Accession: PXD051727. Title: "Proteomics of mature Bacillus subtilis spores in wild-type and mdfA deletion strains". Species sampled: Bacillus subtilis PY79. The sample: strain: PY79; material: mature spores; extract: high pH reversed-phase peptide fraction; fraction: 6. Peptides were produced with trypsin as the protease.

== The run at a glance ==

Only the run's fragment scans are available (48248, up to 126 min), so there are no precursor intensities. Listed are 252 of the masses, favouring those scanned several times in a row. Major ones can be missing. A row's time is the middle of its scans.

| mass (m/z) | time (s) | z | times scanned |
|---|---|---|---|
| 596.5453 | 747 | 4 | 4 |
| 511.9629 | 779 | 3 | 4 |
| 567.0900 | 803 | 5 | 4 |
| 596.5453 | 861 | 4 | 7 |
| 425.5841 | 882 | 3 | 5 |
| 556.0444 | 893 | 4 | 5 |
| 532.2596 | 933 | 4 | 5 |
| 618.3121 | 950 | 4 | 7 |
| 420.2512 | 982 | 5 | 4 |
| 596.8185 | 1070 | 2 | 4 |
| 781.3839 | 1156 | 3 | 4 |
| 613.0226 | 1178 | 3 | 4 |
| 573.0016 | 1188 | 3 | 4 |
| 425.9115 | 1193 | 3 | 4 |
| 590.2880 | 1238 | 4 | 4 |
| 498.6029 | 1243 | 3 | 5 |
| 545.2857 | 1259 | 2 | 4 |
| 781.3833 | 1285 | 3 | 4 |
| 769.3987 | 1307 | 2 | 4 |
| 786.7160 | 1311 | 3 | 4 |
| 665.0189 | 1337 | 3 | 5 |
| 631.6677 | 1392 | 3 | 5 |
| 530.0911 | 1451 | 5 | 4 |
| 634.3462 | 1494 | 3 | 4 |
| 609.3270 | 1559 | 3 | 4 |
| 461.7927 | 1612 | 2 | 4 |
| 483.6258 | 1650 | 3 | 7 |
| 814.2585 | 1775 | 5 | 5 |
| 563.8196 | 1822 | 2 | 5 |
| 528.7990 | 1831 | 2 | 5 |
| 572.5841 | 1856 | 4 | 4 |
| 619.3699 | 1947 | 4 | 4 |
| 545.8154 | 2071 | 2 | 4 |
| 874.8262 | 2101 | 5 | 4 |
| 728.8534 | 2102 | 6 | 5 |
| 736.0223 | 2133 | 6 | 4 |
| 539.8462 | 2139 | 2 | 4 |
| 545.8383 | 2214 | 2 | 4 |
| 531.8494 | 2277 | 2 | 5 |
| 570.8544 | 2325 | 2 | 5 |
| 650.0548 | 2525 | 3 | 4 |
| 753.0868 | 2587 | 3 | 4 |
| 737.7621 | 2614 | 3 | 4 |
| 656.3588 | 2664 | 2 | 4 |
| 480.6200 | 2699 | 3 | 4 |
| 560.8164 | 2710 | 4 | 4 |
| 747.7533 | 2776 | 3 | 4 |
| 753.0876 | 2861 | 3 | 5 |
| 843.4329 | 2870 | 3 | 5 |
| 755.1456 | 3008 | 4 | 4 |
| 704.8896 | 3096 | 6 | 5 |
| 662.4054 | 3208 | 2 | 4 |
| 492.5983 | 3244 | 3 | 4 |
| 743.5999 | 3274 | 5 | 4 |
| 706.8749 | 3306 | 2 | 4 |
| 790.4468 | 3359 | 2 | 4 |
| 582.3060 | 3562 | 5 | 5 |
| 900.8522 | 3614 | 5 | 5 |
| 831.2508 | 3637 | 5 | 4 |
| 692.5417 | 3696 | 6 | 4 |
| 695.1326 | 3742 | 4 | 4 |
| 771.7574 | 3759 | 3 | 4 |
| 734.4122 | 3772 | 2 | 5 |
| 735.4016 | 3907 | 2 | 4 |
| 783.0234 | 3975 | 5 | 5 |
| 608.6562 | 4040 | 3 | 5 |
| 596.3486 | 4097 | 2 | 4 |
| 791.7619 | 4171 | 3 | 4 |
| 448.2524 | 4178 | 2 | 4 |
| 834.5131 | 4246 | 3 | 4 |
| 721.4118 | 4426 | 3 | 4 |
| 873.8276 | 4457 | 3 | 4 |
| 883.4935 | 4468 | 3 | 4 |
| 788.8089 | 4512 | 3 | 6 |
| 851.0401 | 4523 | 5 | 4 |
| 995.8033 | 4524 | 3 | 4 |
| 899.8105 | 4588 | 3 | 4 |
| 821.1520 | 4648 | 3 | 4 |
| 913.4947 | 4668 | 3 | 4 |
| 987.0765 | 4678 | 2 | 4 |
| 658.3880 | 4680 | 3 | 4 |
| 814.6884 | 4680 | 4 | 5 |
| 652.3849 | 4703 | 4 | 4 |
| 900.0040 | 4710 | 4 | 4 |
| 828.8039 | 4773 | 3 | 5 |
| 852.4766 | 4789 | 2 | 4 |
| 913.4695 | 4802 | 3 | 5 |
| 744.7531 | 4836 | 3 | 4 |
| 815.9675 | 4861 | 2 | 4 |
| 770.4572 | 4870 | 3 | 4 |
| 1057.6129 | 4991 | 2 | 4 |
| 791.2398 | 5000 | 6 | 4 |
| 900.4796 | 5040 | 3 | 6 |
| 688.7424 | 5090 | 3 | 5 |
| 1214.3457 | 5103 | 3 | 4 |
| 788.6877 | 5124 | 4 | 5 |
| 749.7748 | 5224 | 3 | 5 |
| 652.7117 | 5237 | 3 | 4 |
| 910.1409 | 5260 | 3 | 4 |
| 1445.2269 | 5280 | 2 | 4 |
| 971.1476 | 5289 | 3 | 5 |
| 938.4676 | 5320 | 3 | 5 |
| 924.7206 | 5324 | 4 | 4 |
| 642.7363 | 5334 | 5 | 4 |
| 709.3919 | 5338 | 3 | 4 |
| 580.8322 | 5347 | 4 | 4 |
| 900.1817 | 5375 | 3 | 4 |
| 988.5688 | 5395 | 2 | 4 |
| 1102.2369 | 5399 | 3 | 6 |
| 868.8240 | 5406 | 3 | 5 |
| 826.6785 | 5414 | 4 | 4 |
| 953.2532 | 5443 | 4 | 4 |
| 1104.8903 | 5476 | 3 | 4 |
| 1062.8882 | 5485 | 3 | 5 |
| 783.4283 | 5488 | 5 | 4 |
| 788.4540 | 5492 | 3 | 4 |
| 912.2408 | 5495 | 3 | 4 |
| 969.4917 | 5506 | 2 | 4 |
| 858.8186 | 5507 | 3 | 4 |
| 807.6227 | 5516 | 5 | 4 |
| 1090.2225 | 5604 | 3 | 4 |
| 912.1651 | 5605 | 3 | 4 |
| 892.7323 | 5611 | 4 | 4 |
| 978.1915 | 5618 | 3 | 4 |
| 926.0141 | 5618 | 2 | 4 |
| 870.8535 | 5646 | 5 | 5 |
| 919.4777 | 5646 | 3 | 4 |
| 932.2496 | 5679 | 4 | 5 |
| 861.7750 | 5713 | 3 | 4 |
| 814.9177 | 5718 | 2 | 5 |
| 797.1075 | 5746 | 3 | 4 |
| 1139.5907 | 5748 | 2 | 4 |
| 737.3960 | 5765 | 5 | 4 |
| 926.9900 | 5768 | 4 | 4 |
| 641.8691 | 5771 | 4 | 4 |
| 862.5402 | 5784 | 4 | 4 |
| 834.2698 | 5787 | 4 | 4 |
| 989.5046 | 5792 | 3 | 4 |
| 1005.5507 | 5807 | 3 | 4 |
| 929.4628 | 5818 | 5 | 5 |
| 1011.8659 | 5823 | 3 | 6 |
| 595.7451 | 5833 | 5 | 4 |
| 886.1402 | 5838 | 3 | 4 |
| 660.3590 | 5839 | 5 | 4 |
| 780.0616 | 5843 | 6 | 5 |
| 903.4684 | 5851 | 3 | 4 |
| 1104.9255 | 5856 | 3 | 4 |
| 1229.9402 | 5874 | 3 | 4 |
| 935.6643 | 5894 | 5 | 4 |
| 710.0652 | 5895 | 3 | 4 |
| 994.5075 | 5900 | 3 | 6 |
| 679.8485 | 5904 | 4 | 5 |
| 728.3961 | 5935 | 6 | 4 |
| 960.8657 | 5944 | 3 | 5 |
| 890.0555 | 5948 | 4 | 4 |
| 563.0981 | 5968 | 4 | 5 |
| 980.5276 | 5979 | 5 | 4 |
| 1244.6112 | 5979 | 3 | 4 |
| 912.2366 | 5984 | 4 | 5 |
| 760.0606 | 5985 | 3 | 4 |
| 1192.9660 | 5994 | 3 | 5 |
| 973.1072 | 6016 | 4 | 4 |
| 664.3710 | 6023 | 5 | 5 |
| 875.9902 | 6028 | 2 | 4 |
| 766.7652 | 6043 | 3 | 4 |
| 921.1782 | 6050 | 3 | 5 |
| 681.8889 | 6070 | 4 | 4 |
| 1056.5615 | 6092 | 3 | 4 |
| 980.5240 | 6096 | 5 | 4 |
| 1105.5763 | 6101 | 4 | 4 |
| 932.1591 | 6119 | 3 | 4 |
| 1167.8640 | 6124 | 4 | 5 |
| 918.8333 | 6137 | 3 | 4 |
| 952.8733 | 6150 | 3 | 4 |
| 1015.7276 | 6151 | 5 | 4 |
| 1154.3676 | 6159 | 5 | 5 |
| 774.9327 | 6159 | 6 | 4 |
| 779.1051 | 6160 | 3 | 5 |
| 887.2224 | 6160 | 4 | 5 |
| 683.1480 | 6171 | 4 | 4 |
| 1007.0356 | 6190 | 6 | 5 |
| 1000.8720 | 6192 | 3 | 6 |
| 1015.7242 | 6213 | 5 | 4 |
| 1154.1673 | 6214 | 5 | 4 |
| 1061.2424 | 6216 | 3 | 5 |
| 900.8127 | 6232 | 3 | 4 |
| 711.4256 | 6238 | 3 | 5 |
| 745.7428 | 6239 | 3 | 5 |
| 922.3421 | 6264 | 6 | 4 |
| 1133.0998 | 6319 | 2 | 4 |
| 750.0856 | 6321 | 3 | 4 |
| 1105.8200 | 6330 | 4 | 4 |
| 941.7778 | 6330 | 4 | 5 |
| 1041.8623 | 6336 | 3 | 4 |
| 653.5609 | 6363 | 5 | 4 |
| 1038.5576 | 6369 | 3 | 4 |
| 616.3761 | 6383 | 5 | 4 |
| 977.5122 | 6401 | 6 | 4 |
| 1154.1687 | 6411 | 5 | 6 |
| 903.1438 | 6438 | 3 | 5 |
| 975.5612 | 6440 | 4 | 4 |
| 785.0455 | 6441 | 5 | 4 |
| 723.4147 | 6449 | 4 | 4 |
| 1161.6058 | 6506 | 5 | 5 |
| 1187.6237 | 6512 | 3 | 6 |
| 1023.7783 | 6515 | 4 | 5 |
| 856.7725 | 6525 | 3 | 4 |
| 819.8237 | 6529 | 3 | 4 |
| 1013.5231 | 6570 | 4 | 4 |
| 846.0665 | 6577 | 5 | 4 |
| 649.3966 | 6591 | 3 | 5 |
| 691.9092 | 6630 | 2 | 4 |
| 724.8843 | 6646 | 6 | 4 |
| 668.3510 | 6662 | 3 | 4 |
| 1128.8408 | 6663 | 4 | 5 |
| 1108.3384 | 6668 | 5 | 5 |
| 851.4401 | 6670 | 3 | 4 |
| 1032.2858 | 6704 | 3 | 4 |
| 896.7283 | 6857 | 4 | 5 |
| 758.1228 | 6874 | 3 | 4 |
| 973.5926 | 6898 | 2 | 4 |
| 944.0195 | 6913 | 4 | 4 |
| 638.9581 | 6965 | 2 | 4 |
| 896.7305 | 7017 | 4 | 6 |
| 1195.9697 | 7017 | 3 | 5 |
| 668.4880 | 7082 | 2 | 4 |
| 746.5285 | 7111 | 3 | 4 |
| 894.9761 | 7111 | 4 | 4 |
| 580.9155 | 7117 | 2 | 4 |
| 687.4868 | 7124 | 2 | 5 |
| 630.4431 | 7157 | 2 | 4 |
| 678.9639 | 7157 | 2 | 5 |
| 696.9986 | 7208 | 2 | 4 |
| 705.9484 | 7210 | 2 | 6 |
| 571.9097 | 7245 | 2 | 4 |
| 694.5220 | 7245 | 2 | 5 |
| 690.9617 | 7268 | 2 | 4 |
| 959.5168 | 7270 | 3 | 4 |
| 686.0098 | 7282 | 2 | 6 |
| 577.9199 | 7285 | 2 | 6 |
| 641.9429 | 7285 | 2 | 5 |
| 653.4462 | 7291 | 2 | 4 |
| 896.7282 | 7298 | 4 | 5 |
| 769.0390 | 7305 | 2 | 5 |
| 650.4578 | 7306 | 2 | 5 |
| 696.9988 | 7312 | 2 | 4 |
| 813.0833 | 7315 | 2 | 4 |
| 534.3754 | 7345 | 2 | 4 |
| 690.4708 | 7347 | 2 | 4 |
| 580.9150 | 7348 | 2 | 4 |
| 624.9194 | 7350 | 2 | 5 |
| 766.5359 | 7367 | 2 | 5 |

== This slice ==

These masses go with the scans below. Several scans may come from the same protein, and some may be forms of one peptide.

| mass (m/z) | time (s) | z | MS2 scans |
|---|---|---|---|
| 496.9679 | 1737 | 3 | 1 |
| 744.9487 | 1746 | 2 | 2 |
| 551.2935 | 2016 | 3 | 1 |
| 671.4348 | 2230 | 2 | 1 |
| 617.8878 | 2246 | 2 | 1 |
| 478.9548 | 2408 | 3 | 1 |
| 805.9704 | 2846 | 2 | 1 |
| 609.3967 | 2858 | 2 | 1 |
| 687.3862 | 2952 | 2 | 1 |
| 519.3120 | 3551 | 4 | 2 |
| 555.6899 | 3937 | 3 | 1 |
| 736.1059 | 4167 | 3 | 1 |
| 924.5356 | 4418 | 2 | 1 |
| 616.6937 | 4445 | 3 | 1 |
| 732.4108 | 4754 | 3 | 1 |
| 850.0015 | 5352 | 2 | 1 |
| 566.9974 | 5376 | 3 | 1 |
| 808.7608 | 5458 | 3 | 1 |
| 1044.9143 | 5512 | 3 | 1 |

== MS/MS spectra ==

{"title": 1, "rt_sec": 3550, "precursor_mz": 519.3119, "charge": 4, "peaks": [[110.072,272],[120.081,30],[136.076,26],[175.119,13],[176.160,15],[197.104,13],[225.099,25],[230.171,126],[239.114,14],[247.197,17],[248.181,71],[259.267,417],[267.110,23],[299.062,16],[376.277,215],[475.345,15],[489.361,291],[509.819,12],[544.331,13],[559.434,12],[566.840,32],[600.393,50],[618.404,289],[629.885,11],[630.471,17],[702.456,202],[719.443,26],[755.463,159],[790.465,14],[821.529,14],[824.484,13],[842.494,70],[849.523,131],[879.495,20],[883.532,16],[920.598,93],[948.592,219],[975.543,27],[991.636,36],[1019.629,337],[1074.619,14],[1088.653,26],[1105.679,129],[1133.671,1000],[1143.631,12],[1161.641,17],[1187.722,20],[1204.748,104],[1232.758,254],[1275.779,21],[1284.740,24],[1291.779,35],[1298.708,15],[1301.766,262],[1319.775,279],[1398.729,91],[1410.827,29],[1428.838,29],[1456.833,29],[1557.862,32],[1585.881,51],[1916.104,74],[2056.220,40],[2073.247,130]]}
Matches:
  (+229.16)-K(+229.16)DFVANVSHELK(+229.16) - very high
From: Alkaline phosphatase synthesis sensor protein PhoR (phoR, P23545)
Labelled peaks: [(110.072, "Imm-H"), (120.081, "Imm-F"), (197.104, "int. SH-CO"), (225.099, "int. SH"), (230.171, "whole tag"), (239.114, "int. HE-CO"), (267.110, "int. HE"), (376.277, "y1"), (489.361, "y2"), (559.434, "a1"), (600.393, "y3-H2O"), (618.404, "y3"), (702.456, "b2"), (755.463, "y4"), (821.529, "a3"), (824.484, "y5-H2O"), (842.494, "y5"), (849.523, "b3"), (920.598, "a4"), (948.592, "b4"), (991.636, "a5"), (1019.629, "b5"), (1105.679, "a6"), (1133.671, "b6"), (1291.779, "a8"), (1301.766, "b8-H2O"), (1319.775, "b8"), (1428.838, "a9"), (1456.833, "b9"), (1585.881, "b10")]

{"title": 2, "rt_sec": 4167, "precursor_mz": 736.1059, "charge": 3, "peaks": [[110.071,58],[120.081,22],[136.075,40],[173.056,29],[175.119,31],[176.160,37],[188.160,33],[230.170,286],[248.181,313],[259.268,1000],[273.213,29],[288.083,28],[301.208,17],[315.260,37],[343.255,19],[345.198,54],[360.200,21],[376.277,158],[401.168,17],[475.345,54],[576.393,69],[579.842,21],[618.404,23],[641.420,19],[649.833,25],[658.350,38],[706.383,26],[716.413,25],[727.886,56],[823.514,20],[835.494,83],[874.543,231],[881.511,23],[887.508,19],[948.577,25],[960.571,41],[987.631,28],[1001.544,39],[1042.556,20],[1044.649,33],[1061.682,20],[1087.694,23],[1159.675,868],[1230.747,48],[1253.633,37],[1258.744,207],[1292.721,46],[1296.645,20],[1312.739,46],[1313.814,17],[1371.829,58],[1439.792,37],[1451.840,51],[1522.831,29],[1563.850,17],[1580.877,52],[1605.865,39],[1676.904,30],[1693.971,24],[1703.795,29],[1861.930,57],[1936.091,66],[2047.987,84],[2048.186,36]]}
Matches:
  (+229.16)-K(+229.16)TAN(+0.98)IGDVIVC(+57.02)TVK(+229.16) - high
From: Large ribosomal subunit protein uL14 (rplN, P12875)
Labelled peaks: [(230.170, "whole tag"), (360.200, "y4-NH3++"), (376.277, "y1"), (401.168, "int. N(+0.98)IGD"), (475.345, "y2"), (576.393, "y3"), (835.494, "y5"), (874.543, "b4"), (948.577, "y6"), (987.631, "b5"), (1044.649, "b6"), (1159.675, "b7"), (1230.747, "a8"), (1258.744, "b8"), (1371.829, "b9")]

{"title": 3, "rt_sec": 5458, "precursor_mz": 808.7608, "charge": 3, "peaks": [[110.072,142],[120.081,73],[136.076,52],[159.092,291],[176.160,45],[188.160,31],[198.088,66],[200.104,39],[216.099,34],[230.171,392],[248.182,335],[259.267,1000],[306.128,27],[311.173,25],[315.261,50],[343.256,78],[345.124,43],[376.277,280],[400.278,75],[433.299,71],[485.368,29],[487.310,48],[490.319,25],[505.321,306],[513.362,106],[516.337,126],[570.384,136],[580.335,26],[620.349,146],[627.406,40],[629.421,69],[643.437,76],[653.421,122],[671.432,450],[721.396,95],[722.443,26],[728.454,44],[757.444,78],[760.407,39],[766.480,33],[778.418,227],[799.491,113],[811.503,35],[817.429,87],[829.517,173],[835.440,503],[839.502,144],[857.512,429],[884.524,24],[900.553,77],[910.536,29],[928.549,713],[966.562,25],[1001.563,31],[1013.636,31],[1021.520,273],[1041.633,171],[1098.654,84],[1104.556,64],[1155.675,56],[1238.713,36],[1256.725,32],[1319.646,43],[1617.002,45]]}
Matches:
  (+229.16)-IGLGTWAIGGTM(+15.99)WGGTDEK(+229.16) - very high
From: Aldo-keto reductase YhdN (yhdN, P80874)
Labelled peaks: [(159.092, "Imm-W"), (198.088, "int. GGT-H2O"), (216.099, "int. GGT"), (230.171, "whole tag"), (315.261, "a1"), (343.256, "b1"), (376.277, "y1"), (400.278, "b2"), (485.368, "a3"), (487.310, "y2-H2O"), (505.321, "y2"), (513.362, "b3"), (570.384, "b4"), (620.349, "y3"), (643.437, "a5"), (653.421, "b5-H2O"), (671.432, "b5"), (721.396, "y4"), (760.407, "y5-H2O"), (778.418, "y5"), (817.429, "y6-H2O"), (829.517, "a6"), (835.440, "y6"), (839.502, "b6-H2O"), (857.512, "b6"), (900.553, "a7"), (910.536, "b7-H2O"), (928.549, "b7"), (1013.636, "a8"), (1021.520, "y7"), (1041.633, "b8"), (1098.654, "b9"), (1104.556, "y8-CH4SO"), (1155.675, "b10"), (1238.713, "b11-H2O"), (1256.725, "b11"), (1319.646, "y11-CH4SO")]

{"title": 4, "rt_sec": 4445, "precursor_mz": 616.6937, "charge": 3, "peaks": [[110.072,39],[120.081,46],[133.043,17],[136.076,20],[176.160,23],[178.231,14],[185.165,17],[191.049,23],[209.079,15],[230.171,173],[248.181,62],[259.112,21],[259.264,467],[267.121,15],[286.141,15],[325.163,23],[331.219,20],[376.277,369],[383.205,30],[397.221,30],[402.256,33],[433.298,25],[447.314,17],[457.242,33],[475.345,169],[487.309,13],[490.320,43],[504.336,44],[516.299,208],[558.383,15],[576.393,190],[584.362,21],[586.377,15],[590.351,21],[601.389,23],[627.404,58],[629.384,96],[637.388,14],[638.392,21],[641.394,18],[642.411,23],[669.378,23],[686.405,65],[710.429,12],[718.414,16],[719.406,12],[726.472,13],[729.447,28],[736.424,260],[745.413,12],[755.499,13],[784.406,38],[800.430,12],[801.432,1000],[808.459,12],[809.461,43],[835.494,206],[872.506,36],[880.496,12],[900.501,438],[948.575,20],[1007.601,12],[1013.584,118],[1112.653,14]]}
Compared with scan 2, this peptide measures about 358.24 Da lighter. The peaks in common include that scan's y1, y2, y3, y5 and y6. Shifted by that mass: that scan's b4 to 516.299 (b3 here), b5 to 629.384 (b4 here), b6 to 686.405 (b5 here), b7 to 801.432 (b6 here), b8 to 900.501 (b7 here).
Matches:
  (+229.16)-TANIGDVIVC(+57.02)TVK(+229.16) - very high
From: Large ribosomal subunit protein uL14 (rplN, P12875)
Labelled peaks: [(133.043, "Imm-C(cam)"), (230.171, "whole tag"), (286.141, "int. IGD"), (331.219, "b1"), (376.277, "y1"), (402.256, "b2"), (475.345, "y2"), (516.299, "b3"), (558.383, "y3-H2O"), (576.393, "y3"), (601.389, "a4"), (629.384, "b4"), (669.378, "b5-NH3"), (686.405, "b5"), (718.414, "y4-H2O"), (736.424, "y4"), (784.406, "b6-NH3"), (801.432, "b6"), (835.494, "y5"), (872.506, "a7"), (900.501, "b7"), (948.575, "y6"), (1013.584, "b8"), (1112.653, "b9")]

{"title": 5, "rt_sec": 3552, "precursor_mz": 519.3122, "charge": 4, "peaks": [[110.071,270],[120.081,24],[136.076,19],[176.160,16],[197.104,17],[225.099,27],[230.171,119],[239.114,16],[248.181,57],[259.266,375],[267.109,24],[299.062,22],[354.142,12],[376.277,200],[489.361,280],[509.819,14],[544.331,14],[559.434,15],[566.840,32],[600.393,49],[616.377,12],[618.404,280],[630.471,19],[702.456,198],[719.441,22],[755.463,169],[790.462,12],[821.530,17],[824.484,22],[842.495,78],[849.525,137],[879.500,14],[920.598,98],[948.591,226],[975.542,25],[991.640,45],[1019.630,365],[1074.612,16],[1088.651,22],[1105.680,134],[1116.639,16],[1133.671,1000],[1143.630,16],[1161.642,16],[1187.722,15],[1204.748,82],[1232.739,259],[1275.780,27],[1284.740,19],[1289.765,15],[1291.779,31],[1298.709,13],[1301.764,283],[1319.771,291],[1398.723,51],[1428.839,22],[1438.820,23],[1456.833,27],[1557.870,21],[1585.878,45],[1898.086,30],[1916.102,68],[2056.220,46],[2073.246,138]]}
The same precursor as scan 1 and at about the same time. The peaks in common include scan 1's b8, b9, b10, y1, y2, y3, y4 and y5.
Matches:
  (+229.16)-K(+229.16)DFVANVSHELK(+229.16) - very high
From: Alkaline phosphatase synthesis sensor protein PhoR (phoR, P23545)
Labelled peaks: [(110.071, "Imm-H"), (120.081, "Imm-F"), (197.104, "int. SH-CO"), (225.099, "int. SH"), (230.171, "whole tag"), (239.114, "int. HE-CO"), (267.109, "int. HE"), (354.142, "int. SHE"), (376.277, "y1"), (489.361, "y2"), (559.434, "a1"), (600.393, "y3-H2O"), (618.404, "y3"), (702.456, "b2"), (755.463, "y4"), (821.530, "a3"), (824.484, "y5-H2O"), (842.495, "y5"), (849.525, "b3"), (920.598, "a4"), (948.591, "b4"), (991.640, "a5"), (1019.630, "b5"), (1105.680, "a6"), (1116.639, "b6-NH3"), (1133.671, "b6"), (1204.748, "a7"), (1232.739, "b7"), (1291.779, "a8"), (1301.764, "b8-H2O"), (1319.771, "b8"), (1428.839, "a9"), (1438.820, "b9-H2O"), (1456.833, "b9"), (1585.878, "b10")]

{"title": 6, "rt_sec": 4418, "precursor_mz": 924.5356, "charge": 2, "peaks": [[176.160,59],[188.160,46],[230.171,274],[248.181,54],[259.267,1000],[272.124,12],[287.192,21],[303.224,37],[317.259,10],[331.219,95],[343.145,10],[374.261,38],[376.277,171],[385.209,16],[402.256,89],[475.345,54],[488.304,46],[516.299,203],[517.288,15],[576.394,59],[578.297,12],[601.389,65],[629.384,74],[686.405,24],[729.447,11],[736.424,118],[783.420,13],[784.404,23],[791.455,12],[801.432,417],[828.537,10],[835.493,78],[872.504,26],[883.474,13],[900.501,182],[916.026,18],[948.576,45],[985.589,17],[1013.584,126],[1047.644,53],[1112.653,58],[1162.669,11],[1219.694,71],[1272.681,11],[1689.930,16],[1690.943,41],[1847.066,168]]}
The same neutral mass as scan 4, at another charge and at about the same time. Recurring here: scan 4's b8, b9, y1, y2, y3, y4, y5 and y6.
Matches:
  (+229.16)-TANIGDVIVC(+57.02)TVK(+229.16) - very high
From: Large ribosomal subunit protein uL14 (rplN, P12875)
Labelled peaks: [(230.171, "whole tag"), (272.124, "int. GDV"), (303.224, "a1"), (331.219, "b1"), (374.261, "a2"), (376.277, "y1"), (385.209, "int. IGDV"), (402.256, "b2"), (475.345, "y2"), (488.304, "a3"), (516.299, "b3"), (576.394, "y3"), (601.389, "a4"), (629.384, "b4"), (686.405, "b5"), (736.424, "y4"), (783.420, "b6-H2O"), (784.404, "b6-NH3"), (801.432, "b6"), (835.493, "y5"), (872.504, "a7"), (883.474, "b7-NH3"), (900.501, "b7"), (916.026, "parent-NH3++"), (948.576, "y6"), (985.589, "a8"), (1013.584, "b8"), (1047.644, "y7"), (1112.653, "b9"), (1162.669, "y8"), (1219.694, "y9"), (1272.681, "b10")]

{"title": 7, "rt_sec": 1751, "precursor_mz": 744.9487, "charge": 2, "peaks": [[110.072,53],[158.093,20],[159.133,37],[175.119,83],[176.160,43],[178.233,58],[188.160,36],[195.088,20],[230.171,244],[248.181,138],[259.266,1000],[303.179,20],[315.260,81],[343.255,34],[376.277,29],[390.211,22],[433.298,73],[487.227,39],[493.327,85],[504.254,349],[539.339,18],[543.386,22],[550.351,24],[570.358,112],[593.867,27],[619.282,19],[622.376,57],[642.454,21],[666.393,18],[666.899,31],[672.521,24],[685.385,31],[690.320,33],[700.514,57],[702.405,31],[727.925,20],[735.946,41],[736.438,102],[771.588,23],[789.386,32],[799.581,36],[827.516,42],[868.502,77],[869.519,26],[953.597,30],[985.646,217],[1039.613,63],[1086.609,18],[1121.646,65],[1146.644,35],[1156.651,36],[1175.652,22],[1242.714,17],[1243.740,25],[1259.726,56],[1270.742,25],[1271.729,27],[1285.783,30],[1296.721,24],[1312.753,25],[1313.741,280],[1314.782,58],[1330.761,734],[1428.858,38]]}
Matches:
  (+229.16)-LK(+229.16)VADNSGAR - very high
From: Large ribosomal subunit protein uL14 (rplN, P12875)
Labelled peaks: [(158.093, "y1-NH3"), (175.119, "y1"), (230.171, "whole tag"), (303.179, "y3"), (315.260, "a1"), (343.255, "b1"), (390.211, "y4"), (487.227, "y5-NH3"), (493.327, "b5++"), (504.254, "y5"), (550.351, "b6++"), (593.867, "b7++"), (619.282, "y6"), (622.376, "b8++"), (672.521, "a2"), (690.320, "y7"), (700.514, "b2"), (735.946, "parent-H2O++"), (736.438, "parent-NH3++"), (771.588, "a3"), (789.386, "y8"), (799.581, "b3"), (985.646, "b5"), (1146.644, "y9"), (1243.740, "b8"), (1314.782, "b9")]

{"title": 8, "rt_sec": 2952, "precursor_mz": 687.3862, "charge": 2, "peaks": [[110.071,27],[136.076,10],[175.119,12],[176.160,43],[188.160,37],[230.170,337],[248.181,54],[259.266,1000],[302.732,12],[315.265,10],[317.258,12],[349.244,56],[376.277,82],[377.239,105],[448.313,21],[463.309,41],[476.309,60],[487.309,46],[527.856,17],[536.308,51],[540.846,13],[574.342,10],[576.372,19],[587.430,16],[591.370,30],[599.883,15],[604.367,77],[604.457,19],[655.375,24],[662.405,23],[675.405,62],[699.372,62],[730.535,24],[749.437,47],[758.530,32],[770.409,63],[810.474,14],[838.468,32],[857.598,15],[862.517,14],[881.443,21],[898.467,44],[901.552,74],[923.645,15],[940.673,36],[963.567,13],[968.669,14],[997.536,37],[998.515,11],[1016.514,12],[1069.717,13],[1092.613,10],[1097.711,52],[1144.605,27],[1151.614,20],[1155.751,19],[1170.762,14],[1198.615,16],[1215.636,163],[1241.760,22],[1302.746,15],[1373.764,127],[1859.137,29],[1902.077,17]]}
Matches:
  (+229.16)-FVQAYC(+57.02)K(+229.16) - very high
From: tRNA(Ile)-lysidine synthase (tilS, P37563)
Labelled peaks: [(136.076, "Imm-Y"), (230.170, "whole tag"), (349.244, "a1"), (376.277, "y1"), (377.239, "b1"), (448.313, "a2"), (476.309, "b2"), (536.308, "y2"), (576.372, "a3"), (604.367, "b3"), (675.405, "b4"), (699.372, "y3"), (770.409, "y4"), (810.474, "a5"), (838.468, "b5"), (881.443, "y5-NH3"), (898.467, "y5"), (997.536, "y6"), (1373.764, "parent")]

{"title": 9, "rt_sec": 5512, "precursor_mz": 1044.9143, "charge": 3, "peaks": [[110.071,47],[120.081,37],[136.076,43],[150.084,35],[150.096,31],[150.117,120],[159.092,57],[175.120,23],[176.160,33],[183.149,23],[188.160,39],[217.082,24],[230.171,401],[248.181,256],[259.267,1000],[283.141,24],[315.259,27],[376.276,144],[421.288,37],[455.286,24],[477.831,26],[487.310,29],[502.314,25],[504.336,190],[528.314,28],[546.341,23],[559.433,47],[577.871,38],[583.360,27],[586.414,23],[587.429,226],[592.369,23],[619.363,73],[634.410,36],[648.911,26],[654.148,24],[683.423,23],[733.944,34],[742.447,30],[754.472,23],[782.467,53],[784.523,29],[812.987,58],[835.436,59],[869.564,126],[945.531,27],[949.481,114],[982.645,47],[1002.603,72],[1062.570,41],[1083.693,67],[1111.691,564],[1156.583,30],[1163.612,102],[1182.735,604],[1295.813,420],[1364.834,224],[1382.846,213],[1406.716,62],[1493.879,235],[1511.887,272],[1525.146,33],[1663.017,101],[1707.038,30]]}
Matches:
  (+229.16)-K(+229.16)PGQLEALSEITGWTLNSEDQK(+229.16) with an M+1 precursor - very high
From: Aldo-keto reductase YhdN (yhdN, P80874)
Labelled peaks: [(159.092, "Imm-W"), (217.082, "int. SE"), (230.171, "whole tag"), (283.141, "int. PGQ"), (376.276, "y1"), (487.310, "y2-NH3"), (504.336, "y2"), (559.433, "a1"), (583.360, "b7-NH3++"), (587.429, "b1"), (619.363, "y3"), (812.987, "b11++"), (835.436, "y5"), (869.564, "b4"), (949.481, "y6"), (982.645, "b5"), (1062.570, "y7"), (1083.693, "a6"), (1111.691, "b6"), (1163.612, "y8"), (1182.735, "b7"), (1295.813, "b8"), (1364.834, "b9-H2O"), (1382.846, "b9"), (1406.716, "y10"), (1493.879, "b10-H2O"), (1511.887, "b10")]

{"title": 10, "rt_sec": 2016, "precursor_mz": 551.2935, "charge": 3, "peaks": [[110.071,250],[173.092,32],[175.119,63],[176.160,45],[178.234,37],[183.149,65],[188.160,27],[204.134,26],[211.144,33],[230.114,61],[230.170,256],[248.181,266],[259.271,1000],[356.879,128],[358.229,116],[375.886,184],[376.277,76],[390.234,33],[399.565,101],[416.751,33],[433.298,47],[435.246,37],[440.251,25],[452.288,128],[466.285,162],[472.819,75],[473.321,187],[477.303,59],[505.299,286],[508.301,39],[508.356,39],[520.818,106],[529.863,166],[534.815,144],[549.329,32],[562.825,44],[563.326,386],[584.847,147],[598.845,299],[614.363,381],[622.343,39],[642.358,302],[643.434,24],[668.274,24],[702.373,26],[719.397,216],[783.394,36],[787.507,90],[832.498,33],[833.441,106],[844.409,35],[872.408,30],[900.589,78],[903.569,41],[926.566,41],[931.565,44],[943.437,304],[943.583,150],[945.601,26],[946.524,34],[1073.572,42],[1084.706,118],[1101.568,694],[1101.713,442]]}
Matches:
  (+229.16)-QFHINPNHM(+15.99)LR - very high
From: Alkaline phosphatase synthesis sensor protein PhoR (phoR, P23545)
Labelled peaks: [(110.071, "Imm-H"), (175.119, "y1"), (230.170, "whole tag"), (358.229, "b1"), (477.303, "a2"), (505.299, "b2"), (508.301, "y4-CH4SO"), (614.363, "a3"), (622.343, "y5-CH4SO"), (642.358, "b3"), (719.397, "y6-CH4SO"), (783.394, "y6"), (833.441, "y7-CH4SO"), (946.524, "y8-CH4SO")]

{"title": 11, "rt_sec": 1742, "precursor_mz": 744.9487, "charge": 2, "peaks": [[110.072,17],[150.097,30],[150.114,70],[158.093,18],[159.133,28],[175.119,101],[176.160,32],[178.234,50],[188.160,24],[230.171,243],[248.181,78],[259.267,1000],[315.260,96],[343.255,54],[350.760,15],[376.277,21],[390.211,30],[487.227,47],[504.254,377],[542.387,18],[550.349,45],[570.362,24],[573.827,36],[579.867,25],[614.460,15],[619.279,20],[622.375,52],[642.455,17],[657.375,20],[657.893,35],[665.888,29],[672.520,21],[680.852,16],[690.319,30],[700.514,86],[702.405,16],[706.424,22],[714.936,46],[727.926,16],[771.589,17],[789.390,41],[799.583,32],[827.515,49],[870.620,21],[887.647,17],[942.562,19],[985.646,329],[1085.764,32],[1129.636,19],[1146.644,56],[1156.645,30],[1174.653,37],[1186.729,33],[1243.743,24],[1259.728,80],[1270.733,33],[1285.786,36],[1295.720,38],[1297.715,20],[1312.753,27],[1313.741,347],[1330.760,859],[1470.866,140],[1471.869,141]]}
Same precursor as scan 7 and at about the same time. Recurring here: scan 7's b8++, y1, y4, y5, y6, y7, y8 and y9.
Matches:
  (+229.16)-LK(+229.16)VADNSGAR - very high
From: Large ribosomal subunit protein uL14 (rplN, P12875)
Labelled peaks: [(158.093, "y1-NH3"), (175.119, "y1"), (230.171, "whole tag"), (315.260, "a1"), (343.255, "b1"), (390.211, "y4"), (487.227, "y5-NH3"), (504.254, "y5"), (550.349, "b6++"), (573.827, "y9++"), (619.279, "y6"), (622.375, "b8++"), (657.893, "b9++"), (672.520, "a2"), (690.319, "y7"), (700.514, "b2"), (771.589, "a3"), (789.390, "y8"), (799.583, "b3"), (870.620, "b4"), (985.646, "b5"), (1146.644, "y9"), (1186.729, "b7"), (1243.743, "b8")]

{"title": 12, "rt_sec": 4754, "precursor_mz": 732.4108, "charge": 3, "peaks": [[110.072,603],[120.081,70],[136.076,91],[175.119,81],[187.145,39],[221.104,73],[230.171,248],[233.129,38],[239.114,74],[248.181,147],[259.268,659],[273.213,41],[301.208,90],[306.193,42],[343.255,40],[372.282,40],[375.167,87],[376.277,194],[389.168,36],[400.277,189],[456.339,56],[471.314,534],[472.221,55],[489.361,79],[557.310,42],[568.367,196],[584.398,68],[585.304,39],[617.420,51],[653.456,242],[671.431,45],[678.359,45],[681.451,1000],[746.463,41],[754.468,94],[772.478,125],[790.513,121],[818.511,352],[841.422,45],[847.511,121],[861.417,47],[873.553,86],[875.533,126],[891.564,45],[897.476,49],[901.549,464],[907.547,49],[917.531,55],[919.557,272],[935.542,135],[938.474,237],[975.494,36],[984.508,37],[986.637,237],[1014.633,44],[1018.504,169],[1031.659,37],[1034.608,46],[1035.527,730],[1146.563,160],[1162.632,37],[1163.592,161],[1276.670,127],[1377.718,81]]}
Matches:
  (+229.16)-AVAPLHTIQPPYNLFER - very high
From: Aldo-keto reductase YhdN (yhdN, P80874)
Labelled peaks: [(110.072, "Imm-H"), (120.081, "Imm-F"), (136.076, "Imm-Y"), (175.119, "y1"), (221.104, "int. HT-H2O"), (230.171, "whole tag"), (239.114, "int. HT"), (273.213, "a1"), (301.208, "b1"), (372.282, "a2"), (375.167, "int. PYN"), (400.277, "b2"), (471.314, "b3"), (472.221, "int. PPYN"), (568.367, "b4"), (585.304, "int. PPYNL"), (653.456, "a5"), (678.359, "y5"), (681.451, "b5"), (790.513, "a6"), (818.511, "b6"), (841.422, "y6"), (891.564, "a7"), (901.549, "b7-H2O"), (919.557, "b7"), (938.474, "y7"), (1014.633, "b8-H2O"), (1018.504, "y8-NH3"), (1035.527, "y8"), (1146.563, "y9-NH3"), (1163.592, "y9"), (1276.670, "y10"), (1377.718, "y11")]

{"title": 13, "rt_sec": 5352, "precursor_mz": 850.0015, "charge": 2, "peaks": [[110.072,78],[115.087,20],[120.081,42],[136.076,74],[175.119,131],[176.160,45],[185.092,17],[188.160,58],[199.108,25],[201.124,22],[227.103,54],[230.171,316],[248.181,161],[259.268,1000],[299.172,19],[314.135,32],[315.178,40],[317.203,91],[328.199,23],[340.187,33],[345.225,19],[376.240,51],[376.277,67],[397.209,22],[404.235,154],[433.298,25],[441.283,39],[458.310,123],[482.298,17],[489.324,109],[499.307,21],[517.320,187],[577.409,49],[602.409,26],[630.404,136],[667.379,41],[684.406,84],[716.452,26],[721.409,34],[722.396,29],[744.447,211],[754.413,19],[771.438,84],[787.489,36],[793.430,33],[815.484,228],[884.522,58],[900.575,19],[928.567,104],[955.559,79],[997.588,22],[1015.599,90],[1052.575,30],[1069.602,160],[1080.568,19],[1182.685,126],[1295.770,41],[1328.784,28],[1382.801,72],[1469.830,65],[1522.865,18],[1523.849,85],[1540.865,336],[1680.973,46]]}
Matches:
  (+229.16)-SSLLNAISPELGLR - very high
From: Small ribosomal subunit biogenesis GTPase RsgA (rsgA, O34530)
Labelled peaks: [(175.119, "y1"), (185.092, "int. SP"), (199.108, "int. PE-CO"), (201.124, "int. SL"), (227.103, "int. PE"), (230.171, "whole tag"), (299.172, "int. LNA"), (314.135, "int. SPE"), (317.203, "b1"), (328.199, "y3-NH3"), (340.187, "int. PEL"), (345.225, "y3"), (376.240, "a2"), (397.209, "int. PELG"), (404.235, "b2"), (441.283, "y4-NH3"), (458.310, "y4"), (489.324, "a3"), (499.307, "b3-H2O"), (517.320, "b3"), (602.409, "a4"), (630.404, "b4"), (667.379, "y6-NH3"), (684.406, "y6"), (716.452, "a5"), (744.447, "b5"), (754.413, "y7-NH3"), (771.438, "y7"), (787.489, "a6"), (815.484, "b6"), (884.522, "y8"), (900.575, "a7"), (928.567, "b7"), (955.559, "y9"), (997.588, "b8-H2O"), (1015.599, "b8"), (1052.575, "y10-NH3"), (1069.602, "y10"), (1182.685, "y11"), (1295.770, "y12"), (1382.801, "y13")]

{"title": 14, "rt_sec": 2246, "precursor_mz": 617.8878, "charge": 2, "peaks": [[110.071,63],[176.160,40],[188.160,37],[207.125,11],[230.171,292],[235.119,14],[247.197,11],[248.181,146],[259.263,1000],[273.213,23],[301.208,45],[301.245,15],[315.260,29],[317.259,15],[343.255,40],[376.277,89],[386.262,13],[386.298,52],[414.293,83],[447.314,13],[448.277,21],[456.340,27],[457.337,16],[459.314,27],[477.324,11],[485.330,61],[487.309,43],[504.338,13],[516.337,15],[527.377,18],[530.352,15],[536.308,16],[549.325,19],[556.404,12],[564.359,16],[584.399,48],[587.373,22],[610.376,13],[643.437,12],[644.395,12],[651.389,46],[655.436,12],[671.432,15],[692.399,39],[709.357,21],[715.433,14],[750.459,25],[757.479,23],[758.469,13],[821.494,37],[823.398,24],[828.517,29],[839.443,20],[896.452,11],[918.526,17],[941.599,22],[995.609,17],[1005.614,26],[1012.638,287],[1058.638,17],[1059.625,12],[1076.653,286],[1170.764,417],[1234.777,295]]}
Matches:
  (+229.16)-ALAAM(+15.99)RK(+229.16) - low
From: Phage tail tape measure protein (P5633_11960, A0AAX3RF99), if the peptide is right
Labelled peaks: [(230.171, "whole tag"), (273.213, "a1"), (301.208, "b1"), (376.277, "y1"), (386.298, "a2"), (414.293, "b2"), (457.337, "a3"), (485.330, "b3"), (750.459, "y4"), (821.494, "y5"), (1234.777, "parent")]

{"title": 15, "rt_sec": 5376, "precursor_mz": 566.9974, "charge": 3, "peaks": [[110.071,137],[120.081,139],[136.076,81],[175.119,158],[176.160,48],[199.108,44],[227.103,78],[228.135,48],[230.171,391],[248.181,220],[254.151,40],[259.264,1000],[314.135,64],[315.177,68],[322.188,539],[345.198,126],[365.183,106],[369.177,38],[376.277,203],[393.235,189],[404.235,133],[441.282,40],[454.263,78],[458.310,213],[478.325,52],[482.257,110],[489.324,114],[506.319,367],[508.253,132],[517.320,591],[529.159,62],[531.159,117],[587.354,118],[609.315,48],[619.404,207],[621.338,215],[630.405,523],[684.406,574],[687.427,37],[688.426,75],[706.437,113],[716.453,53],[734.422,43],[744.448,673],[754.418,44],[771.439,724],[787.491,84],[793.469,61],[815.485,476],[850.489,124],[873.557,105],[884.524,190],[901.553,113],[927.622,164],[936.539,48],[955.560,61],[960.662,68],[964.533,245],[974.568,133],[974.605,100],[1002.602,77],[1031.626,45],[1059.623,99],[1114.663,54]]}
The same neutral mass as scan 13, at another charge and at about the same time. Shared peaks include scan 13's b5, b6, y1, y4, y6, y7, y8 and y9.
Matches:
  (+229.16)-SSLLNAISPELGLR - high
From: Small ribosomal subunit biogenesis GTPase RsgA (rsgA, O34530)
Labelled peaks: [(175.119, "y1"), (199.108, "int. PE-CO"), (227.103, "int. PE"), (228.135, "int. LN"), (230.171, "whole tag"), (314.135, "int. SPE"), (404.235, "b2"), (441.282, "y4-NH3"), (458.310, "y4"), (489.324, "a3"), (517.320, "b3"), (587.354, "y5"), (630.405, "b4"), (684.406, "y6"), (716.453, "a5"), (744.448, "b5"), (754.418, "y7-NH3"), (771.439, "y7"), (787.491, "a6"), (815.485, "b6"), (884.524, "y8"), (955.560, "y9")]

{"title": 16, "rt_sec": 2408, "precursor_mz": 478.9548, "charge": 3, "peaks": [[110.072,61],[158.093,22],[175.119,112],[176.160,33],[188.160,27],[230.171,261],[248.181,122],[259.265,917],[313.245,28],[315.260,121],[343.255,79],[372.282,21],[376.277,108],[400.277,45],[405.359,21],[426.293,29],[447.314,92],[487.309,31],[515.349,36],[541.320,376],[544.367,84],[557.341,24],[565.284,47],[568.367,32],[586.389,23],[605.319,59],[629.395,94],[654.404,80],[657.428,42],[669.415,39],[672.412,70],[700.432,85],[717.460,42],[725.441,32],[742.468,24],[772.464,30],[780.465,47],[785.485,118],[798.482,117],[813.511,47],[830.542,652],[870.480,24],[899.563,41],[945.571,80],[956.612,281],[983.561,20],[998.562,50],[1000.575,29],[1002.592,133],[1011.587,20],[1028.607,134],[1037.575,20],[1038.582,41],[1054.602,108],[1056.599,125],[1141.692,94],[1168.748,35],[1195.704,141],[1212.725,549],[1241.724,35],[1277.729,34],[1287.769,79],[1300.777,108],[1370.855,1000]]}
Matches:
  (+229.16)-LM(+15.99)DIANK(+229.16)R - very high
From: HTH-type transcriptional regulator TnrA (tnrA, Q45666)
Labelled peaks: [(158.093, "y1-NH3"), (175.119, "y1"), (230.171, "whole tag"), (315.260, "a1"), (343.255, "b1"), (426.293, "b2-CH4SO"), (515.349, "y2-NH3"), (541.320, "b3-CH4SO"), (605.319, "b3"), (629.395, "y3-NH3"), (654.404, "b4-CH4SO"), (700.432, "y4-NH3"), (717.460, "y4"), (725.441, "b5-CH4SO"), (813.511, "y5-NH3"), (830.542, "y5"), (945.571, "y6"), (1028.607, "y7-CH4SO")]

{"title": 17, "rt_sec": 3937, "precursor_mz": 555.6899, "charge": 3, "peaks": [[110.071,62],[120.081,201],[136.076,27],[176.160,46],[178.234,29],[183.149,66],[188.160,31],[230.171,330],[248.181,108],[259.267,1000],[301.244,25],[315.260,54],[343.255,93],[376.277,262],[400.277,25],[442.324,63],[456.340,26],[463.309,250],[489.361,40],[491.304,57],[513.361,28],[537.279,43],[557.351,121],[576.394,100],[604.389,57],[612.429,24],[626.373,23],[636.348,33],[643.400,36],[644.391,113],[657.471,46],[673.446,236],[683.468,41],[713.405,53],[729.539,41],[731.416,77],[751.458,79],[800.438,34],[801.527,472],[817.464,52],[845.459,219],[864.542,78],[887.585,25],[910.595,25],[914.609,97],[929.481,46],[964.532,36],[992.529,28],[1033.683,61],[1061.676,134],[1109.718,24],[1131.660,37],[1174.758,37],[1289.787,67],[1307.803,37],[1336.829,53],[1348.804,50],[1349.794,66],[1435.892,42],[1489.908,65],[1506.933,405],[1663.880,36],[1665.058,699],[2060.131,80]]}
Matches:
  (+229.16)-VK(+229.16)DIFIDK(+229.16) - very high
From: tRNA(Ile)-lysidine synthase (tilS, P37563)
Labelled peaks: [(120.081, "Imm-F"), (230.171, "whole tag"), (301.244, "a1"), (376.277, "y1"), (491.304, "y2"), (604.389, "y3"), (751.458, "y4"), (801.527, "b3"), (864.542, "y5"), (914.609, "b4"), (1033.683, "a5"), (1061.676, "b5"), (1174.758, "b6"), (1289.787, "b7"), (1336.829, "y7"), (1665.058, "parent")]
Probably co-isolated: (+229.16)-IVDSSNFPISK(+229.16) [z=3] - b2 442.324, y2 463.309, b3 557.351, y3 576.394, y4 673.446, b5 731.416, b6 845.459, b7 992.529

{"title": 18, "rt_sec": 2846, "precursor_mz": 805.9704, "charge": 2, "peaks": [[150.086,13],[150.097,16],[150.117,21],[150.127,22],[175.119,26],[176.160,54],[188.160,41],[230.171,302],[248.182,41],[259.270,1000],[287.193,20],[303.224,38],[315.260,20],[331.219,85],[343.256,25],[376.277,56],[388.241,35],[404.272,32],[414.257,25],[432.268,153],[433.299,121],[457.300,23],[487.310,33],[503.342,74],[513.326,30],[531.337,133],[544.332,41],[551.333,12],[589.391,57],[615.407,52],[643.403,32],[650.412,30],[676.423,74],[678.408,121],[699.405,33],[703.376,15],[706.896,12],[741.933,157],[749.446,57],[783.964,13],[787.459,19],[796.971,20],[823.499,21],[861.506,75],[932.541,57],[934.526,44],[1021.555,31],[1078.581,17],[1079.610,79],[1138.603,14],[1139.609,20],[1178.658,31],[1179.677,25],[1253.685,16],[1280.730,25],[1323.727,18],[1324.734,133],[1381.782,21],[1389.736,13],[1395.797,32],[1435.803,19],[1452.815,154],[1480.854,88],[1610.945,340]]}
Matches:
  (+229.16)-TTVFAGQSGVGK(+229.16) with an M+1 precursor - very high
From: Small ribosomal subunit biogenesis GTPase RsgA (rsgA, O34530)
Labelled peaks: [(230.171, "whole tag"), (303.224, "a1"), (331.219, "b1"), (376.277, "y1"), (404.272, "a2"), (414.257, "b2-H2O"), (432.268, "b2"), (433.299, "y2"), (503.342, "a3"), (513.326, "b3-H2O"), (531.337, "b3"), (589.391, "y4"), (650.412, "a4"), (676.423, "y5"), (678.408, "b4"), (749.446, "b5"), (787.459, "y6-NH3"), (861.506, "y7"), (932.541, "y8"), (934.526, "b7"), (1021.555, "b8"), (1078.581, "b9"), (1079.610, "y9")]

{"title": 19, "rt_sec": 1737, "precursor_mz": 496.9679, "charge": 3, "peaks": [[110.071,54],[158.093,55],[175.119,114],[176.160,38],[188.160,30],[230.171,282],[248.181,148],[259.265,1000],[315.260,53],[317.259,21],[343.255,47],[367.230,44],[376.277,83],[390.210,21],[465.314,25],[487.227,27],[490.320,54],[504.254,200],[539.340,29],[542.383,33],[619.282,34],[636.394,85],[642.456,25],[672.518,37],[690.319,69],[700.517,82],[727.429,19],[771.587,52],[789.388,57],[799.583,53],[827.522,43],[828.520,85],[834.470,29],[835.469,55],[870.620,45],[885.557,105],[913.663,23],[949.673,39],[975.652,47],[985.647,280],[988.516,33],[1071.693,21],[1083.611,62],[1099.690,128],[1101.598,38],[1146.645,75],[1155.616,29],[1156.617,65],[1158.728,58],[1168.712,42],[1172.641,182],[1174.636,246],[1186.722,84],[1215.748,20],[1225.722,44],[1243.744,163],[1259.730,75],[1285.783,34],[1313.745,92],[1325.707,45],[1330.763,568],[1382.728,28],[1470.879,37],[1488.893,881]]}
Same neutral mass as scan 7, at another charge and at about the same time. Shared peaks include that scan's b8, y1, y4, y5, y6, y7, y8 and y9.
Matches:
  (+229.16)-LK(+229.16)VADNSGAR - very high
From: Large ribosomal subunit protein uL14 (rplN, P12875)
Labelled peaks: [(158.093, "y1-NH3"), (175.119, "y1"), (230.171, "whole tag"), (315.260, "a1"), (343.255, "b1"), (390.210, "y4"), (487.227, "y5-NH3"), (504.254, "y5"), (619.282, "y6"), (672.518, "a2"), (690.319, "y7"), (700.517, "b2"), (771.587, "a3"), (789.388, "y8"), (799.583, "b3"), (870.620, "b4"), (985.647, "b5"), (1071.693, "a6"), (1099.690, "b6"), (1146.645, "y9"), (1158.728, "a7"), (1168.712, "b7-H2O"), (1186.722, "b7"), (1215.748, "a8"), (1225.722, "b8-H2O"), (1243.744, "b8"), (1488.893, "parent")]

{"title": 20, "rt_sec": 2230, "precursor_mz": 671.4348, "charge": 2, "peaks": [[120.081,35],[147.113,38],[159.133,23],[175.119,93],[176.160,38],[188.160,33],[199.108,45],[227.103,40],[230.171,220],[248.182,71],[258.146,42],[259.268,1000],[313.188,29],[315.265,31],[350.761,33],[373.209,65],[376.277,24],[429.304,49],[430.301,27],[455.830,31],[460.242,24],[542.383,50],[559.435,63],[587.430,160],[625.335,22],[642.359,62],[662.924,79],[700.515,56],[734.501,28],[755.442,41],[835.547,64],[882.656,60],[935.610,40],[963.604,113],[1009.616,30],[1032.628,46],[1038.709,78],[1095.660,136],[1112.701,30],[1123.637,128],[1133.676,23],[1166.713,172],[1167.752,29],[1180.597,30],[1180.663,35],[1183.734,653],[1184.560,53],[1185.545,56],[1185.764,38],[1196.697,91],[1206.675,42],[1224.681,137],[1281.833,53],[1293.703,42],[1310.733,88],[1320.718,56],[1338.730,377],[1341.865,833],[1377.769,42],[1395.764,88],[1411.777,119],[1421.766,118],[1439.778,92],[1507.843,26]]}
Matches:
  (+229.16)-K(+229.16)LPLQER - high
From: tRNA(Ile)-lysidine synthase (tilS, P37563)
Labelled peaks: [(175.119, "y1"), (230.171, "whole tag"), (455.830, "b4++"), (559.435, "a1"), (587.430, "b1"), (625.335, "y5-NH3"), (642.359, "y5"), (662.924, "parent-NH3++"), (700.515, "b2"), (755.442, "y6"), (1038.709, "b5"), (1167.752, "b6"), (1341.865, "parent")]

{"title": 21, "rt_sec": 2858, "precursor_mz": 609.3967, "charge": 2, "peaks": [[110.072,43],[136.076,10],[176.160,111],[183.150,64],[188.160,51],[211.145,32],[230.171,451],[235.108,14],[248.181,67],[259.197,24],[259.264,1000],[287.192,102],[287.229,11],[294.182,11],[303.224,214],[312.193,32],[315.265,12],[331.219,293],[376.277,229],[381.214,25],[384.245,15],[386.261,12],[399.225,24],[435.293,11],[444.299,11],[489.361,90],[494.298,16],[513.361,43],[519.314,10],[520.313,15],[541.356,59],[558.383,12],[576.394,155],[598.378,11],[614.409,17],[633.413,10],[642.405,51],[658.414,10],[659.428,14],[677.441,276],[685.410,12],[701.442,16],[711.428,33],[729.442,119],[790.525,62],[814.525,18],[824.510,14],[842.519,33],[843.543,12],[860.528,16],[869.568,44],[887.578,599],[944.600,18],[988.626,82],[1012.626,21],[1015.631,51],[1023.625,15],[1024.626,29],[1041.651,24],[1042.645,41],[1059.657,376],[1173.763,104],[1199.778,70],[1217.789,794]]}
Matches:
  (+229.16)-TPITSIK(+229.16) - very high
From: Alkaline phosphatase synthesis sensor protein PhoR (phoR, P23545)
Labelled peaks: [(230.171, "whole tag"), (294.182, "int. PIT-H2O"), (303.224, "a1"), (312.193, "int. PIT"), (331.219, "b1"), (376.277, "y1"), (399.225, "int. PITS"), (489.361, "y2"), (513.361, "a3"), (541.356, "b3"), (558.383, "y3-H2O"), (576.394, "y3"), (614.409, "a4"), (642.405, "b4"), (659.428, "y4-H2O"), (677.441, "y4"), (701.442, "a5"), (711.428, "b5-H2O"), (729.442, "b5"), (790.525, "y5"), (814.525, "a6"), (824.510, "b6-H2O"), (842.519, "b6"), (869.568, "y6-H2O"), (887.578, "y6"), (1217.789, "parent")]

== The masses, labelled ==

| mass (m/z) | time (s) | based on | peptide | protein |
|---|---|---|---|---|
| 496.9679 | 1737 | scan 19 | (+229.16)-LK(+229.16)VADNSGAR | rplN |
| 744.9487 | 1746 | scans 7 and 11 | (+229.16)-LK(+229.16)VADNSGAR | rplN |
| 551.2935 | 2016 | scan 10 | (+229.16)-QFHINPNHM(+15.99)LR | phoR |
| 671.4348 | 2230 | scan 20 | (+229.16)-K(+229.16)LPLQER | tilS |
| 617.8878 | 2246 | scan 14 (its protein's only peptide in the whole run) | (+229.16)-ALAAM(+15.99)RK(+229.16) (uncertain) | Phage tail tape measure protein (A0AAX3RF99), if the peptide is right (rests on one peptide) |
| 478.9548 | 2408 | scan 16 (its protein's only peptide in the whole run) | (+229.16)-LM(+15.99)DIANK(+229.16)R | tnrA (rests on one peptide) |
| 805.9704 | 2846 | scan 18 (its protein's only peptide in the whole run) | (+229.16)-TTVFAGQSGVGK(+229.16) with an M+1 precursor | rsgA (rests on one peptide) |
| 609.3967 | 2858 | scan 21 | (+229.16)-TPITSIK(+229.16) | phoR |
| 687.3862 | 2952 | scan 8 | (+229.16)-FVQAYC(+57.02)K(+229.16) | tilS |
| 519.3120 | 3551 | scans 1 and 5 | (+229.16)-K(+229.16)DFVANVSHELK(+229.16) | phoR |
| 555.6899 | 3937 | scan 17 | (+229.16)-VK(+229.16)DIFIDK(+229.16) | tilS |
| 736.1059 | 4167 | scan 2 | (+229.16)-K(+229.16)TAN(+0.98)IGDVIVC(+57.02)TVK(+229.16) | rplN |
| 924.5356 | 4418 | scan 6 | (+229.16)-TANIGDVIVC(+57.02)TVK(+229.16) | rplN |
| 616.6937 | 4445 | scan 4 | (+229.16)-TANIGDVIVC(+57.02)TVK(+229.16) | rplN |
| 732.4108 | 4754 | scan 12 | (+229.16)-AVAPLHTIQPPYNLFER | yhdN |
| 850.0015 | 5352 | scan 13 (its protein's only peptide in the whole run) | (+229.16)-SSLLNAISPELGLR | rsgA (rests on one peptide) |
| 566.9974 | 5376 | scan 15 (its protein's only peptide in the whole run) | (+229.16)-SSLLNAISPELGLR | rsgA (rests on one peptide) |
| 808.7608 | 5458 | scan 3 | (+229.16)-IGLGTWAIGGTM(+15.99)WGGTDEK(+229.16) | yhdN |
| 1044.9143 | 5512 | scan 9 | (+229.16)-K(+229.16)PGQLEALSEITGWTLNSEDQK(+229.16) with an M+1 precursor | yhdN |

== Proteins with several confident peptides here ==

- Scans 1, 5, 10 and 21: 3 peptides of Alkaline phosphatase synthesis sensor protein PhoR (phoR, P23545). These scans cover residues 266-276 and 352-370 of its 579 residues.
- Scans 2, 4, 6, 7, 11 and 19: 3 peptides of Large ribosomal subunit protein uL14 (rplN, P12875). These scans cover residues 8-17 and 31-44 of its 122 residues.
- Scans 3, 9 and 12: 3 peptides of Aldo-keto reductase YhdN (yhdN, P80874). These scans cover residues 16-34, 167-183 and 283-304 of its 331 residues.
- Scans 8, 17 and 20: 3 peptides of tRNA(Ile)-lysidine synthase (tilS, P37563). These scans cover residues 67-73 and 407-421 of its 472 residues.
- Scans 13, 15 and 18: 2 peptides of Small ribosomal subunit biogenesis GTPase RsgA (rsgA, O34530). These scans cover residues 166-191 of its 298 residues.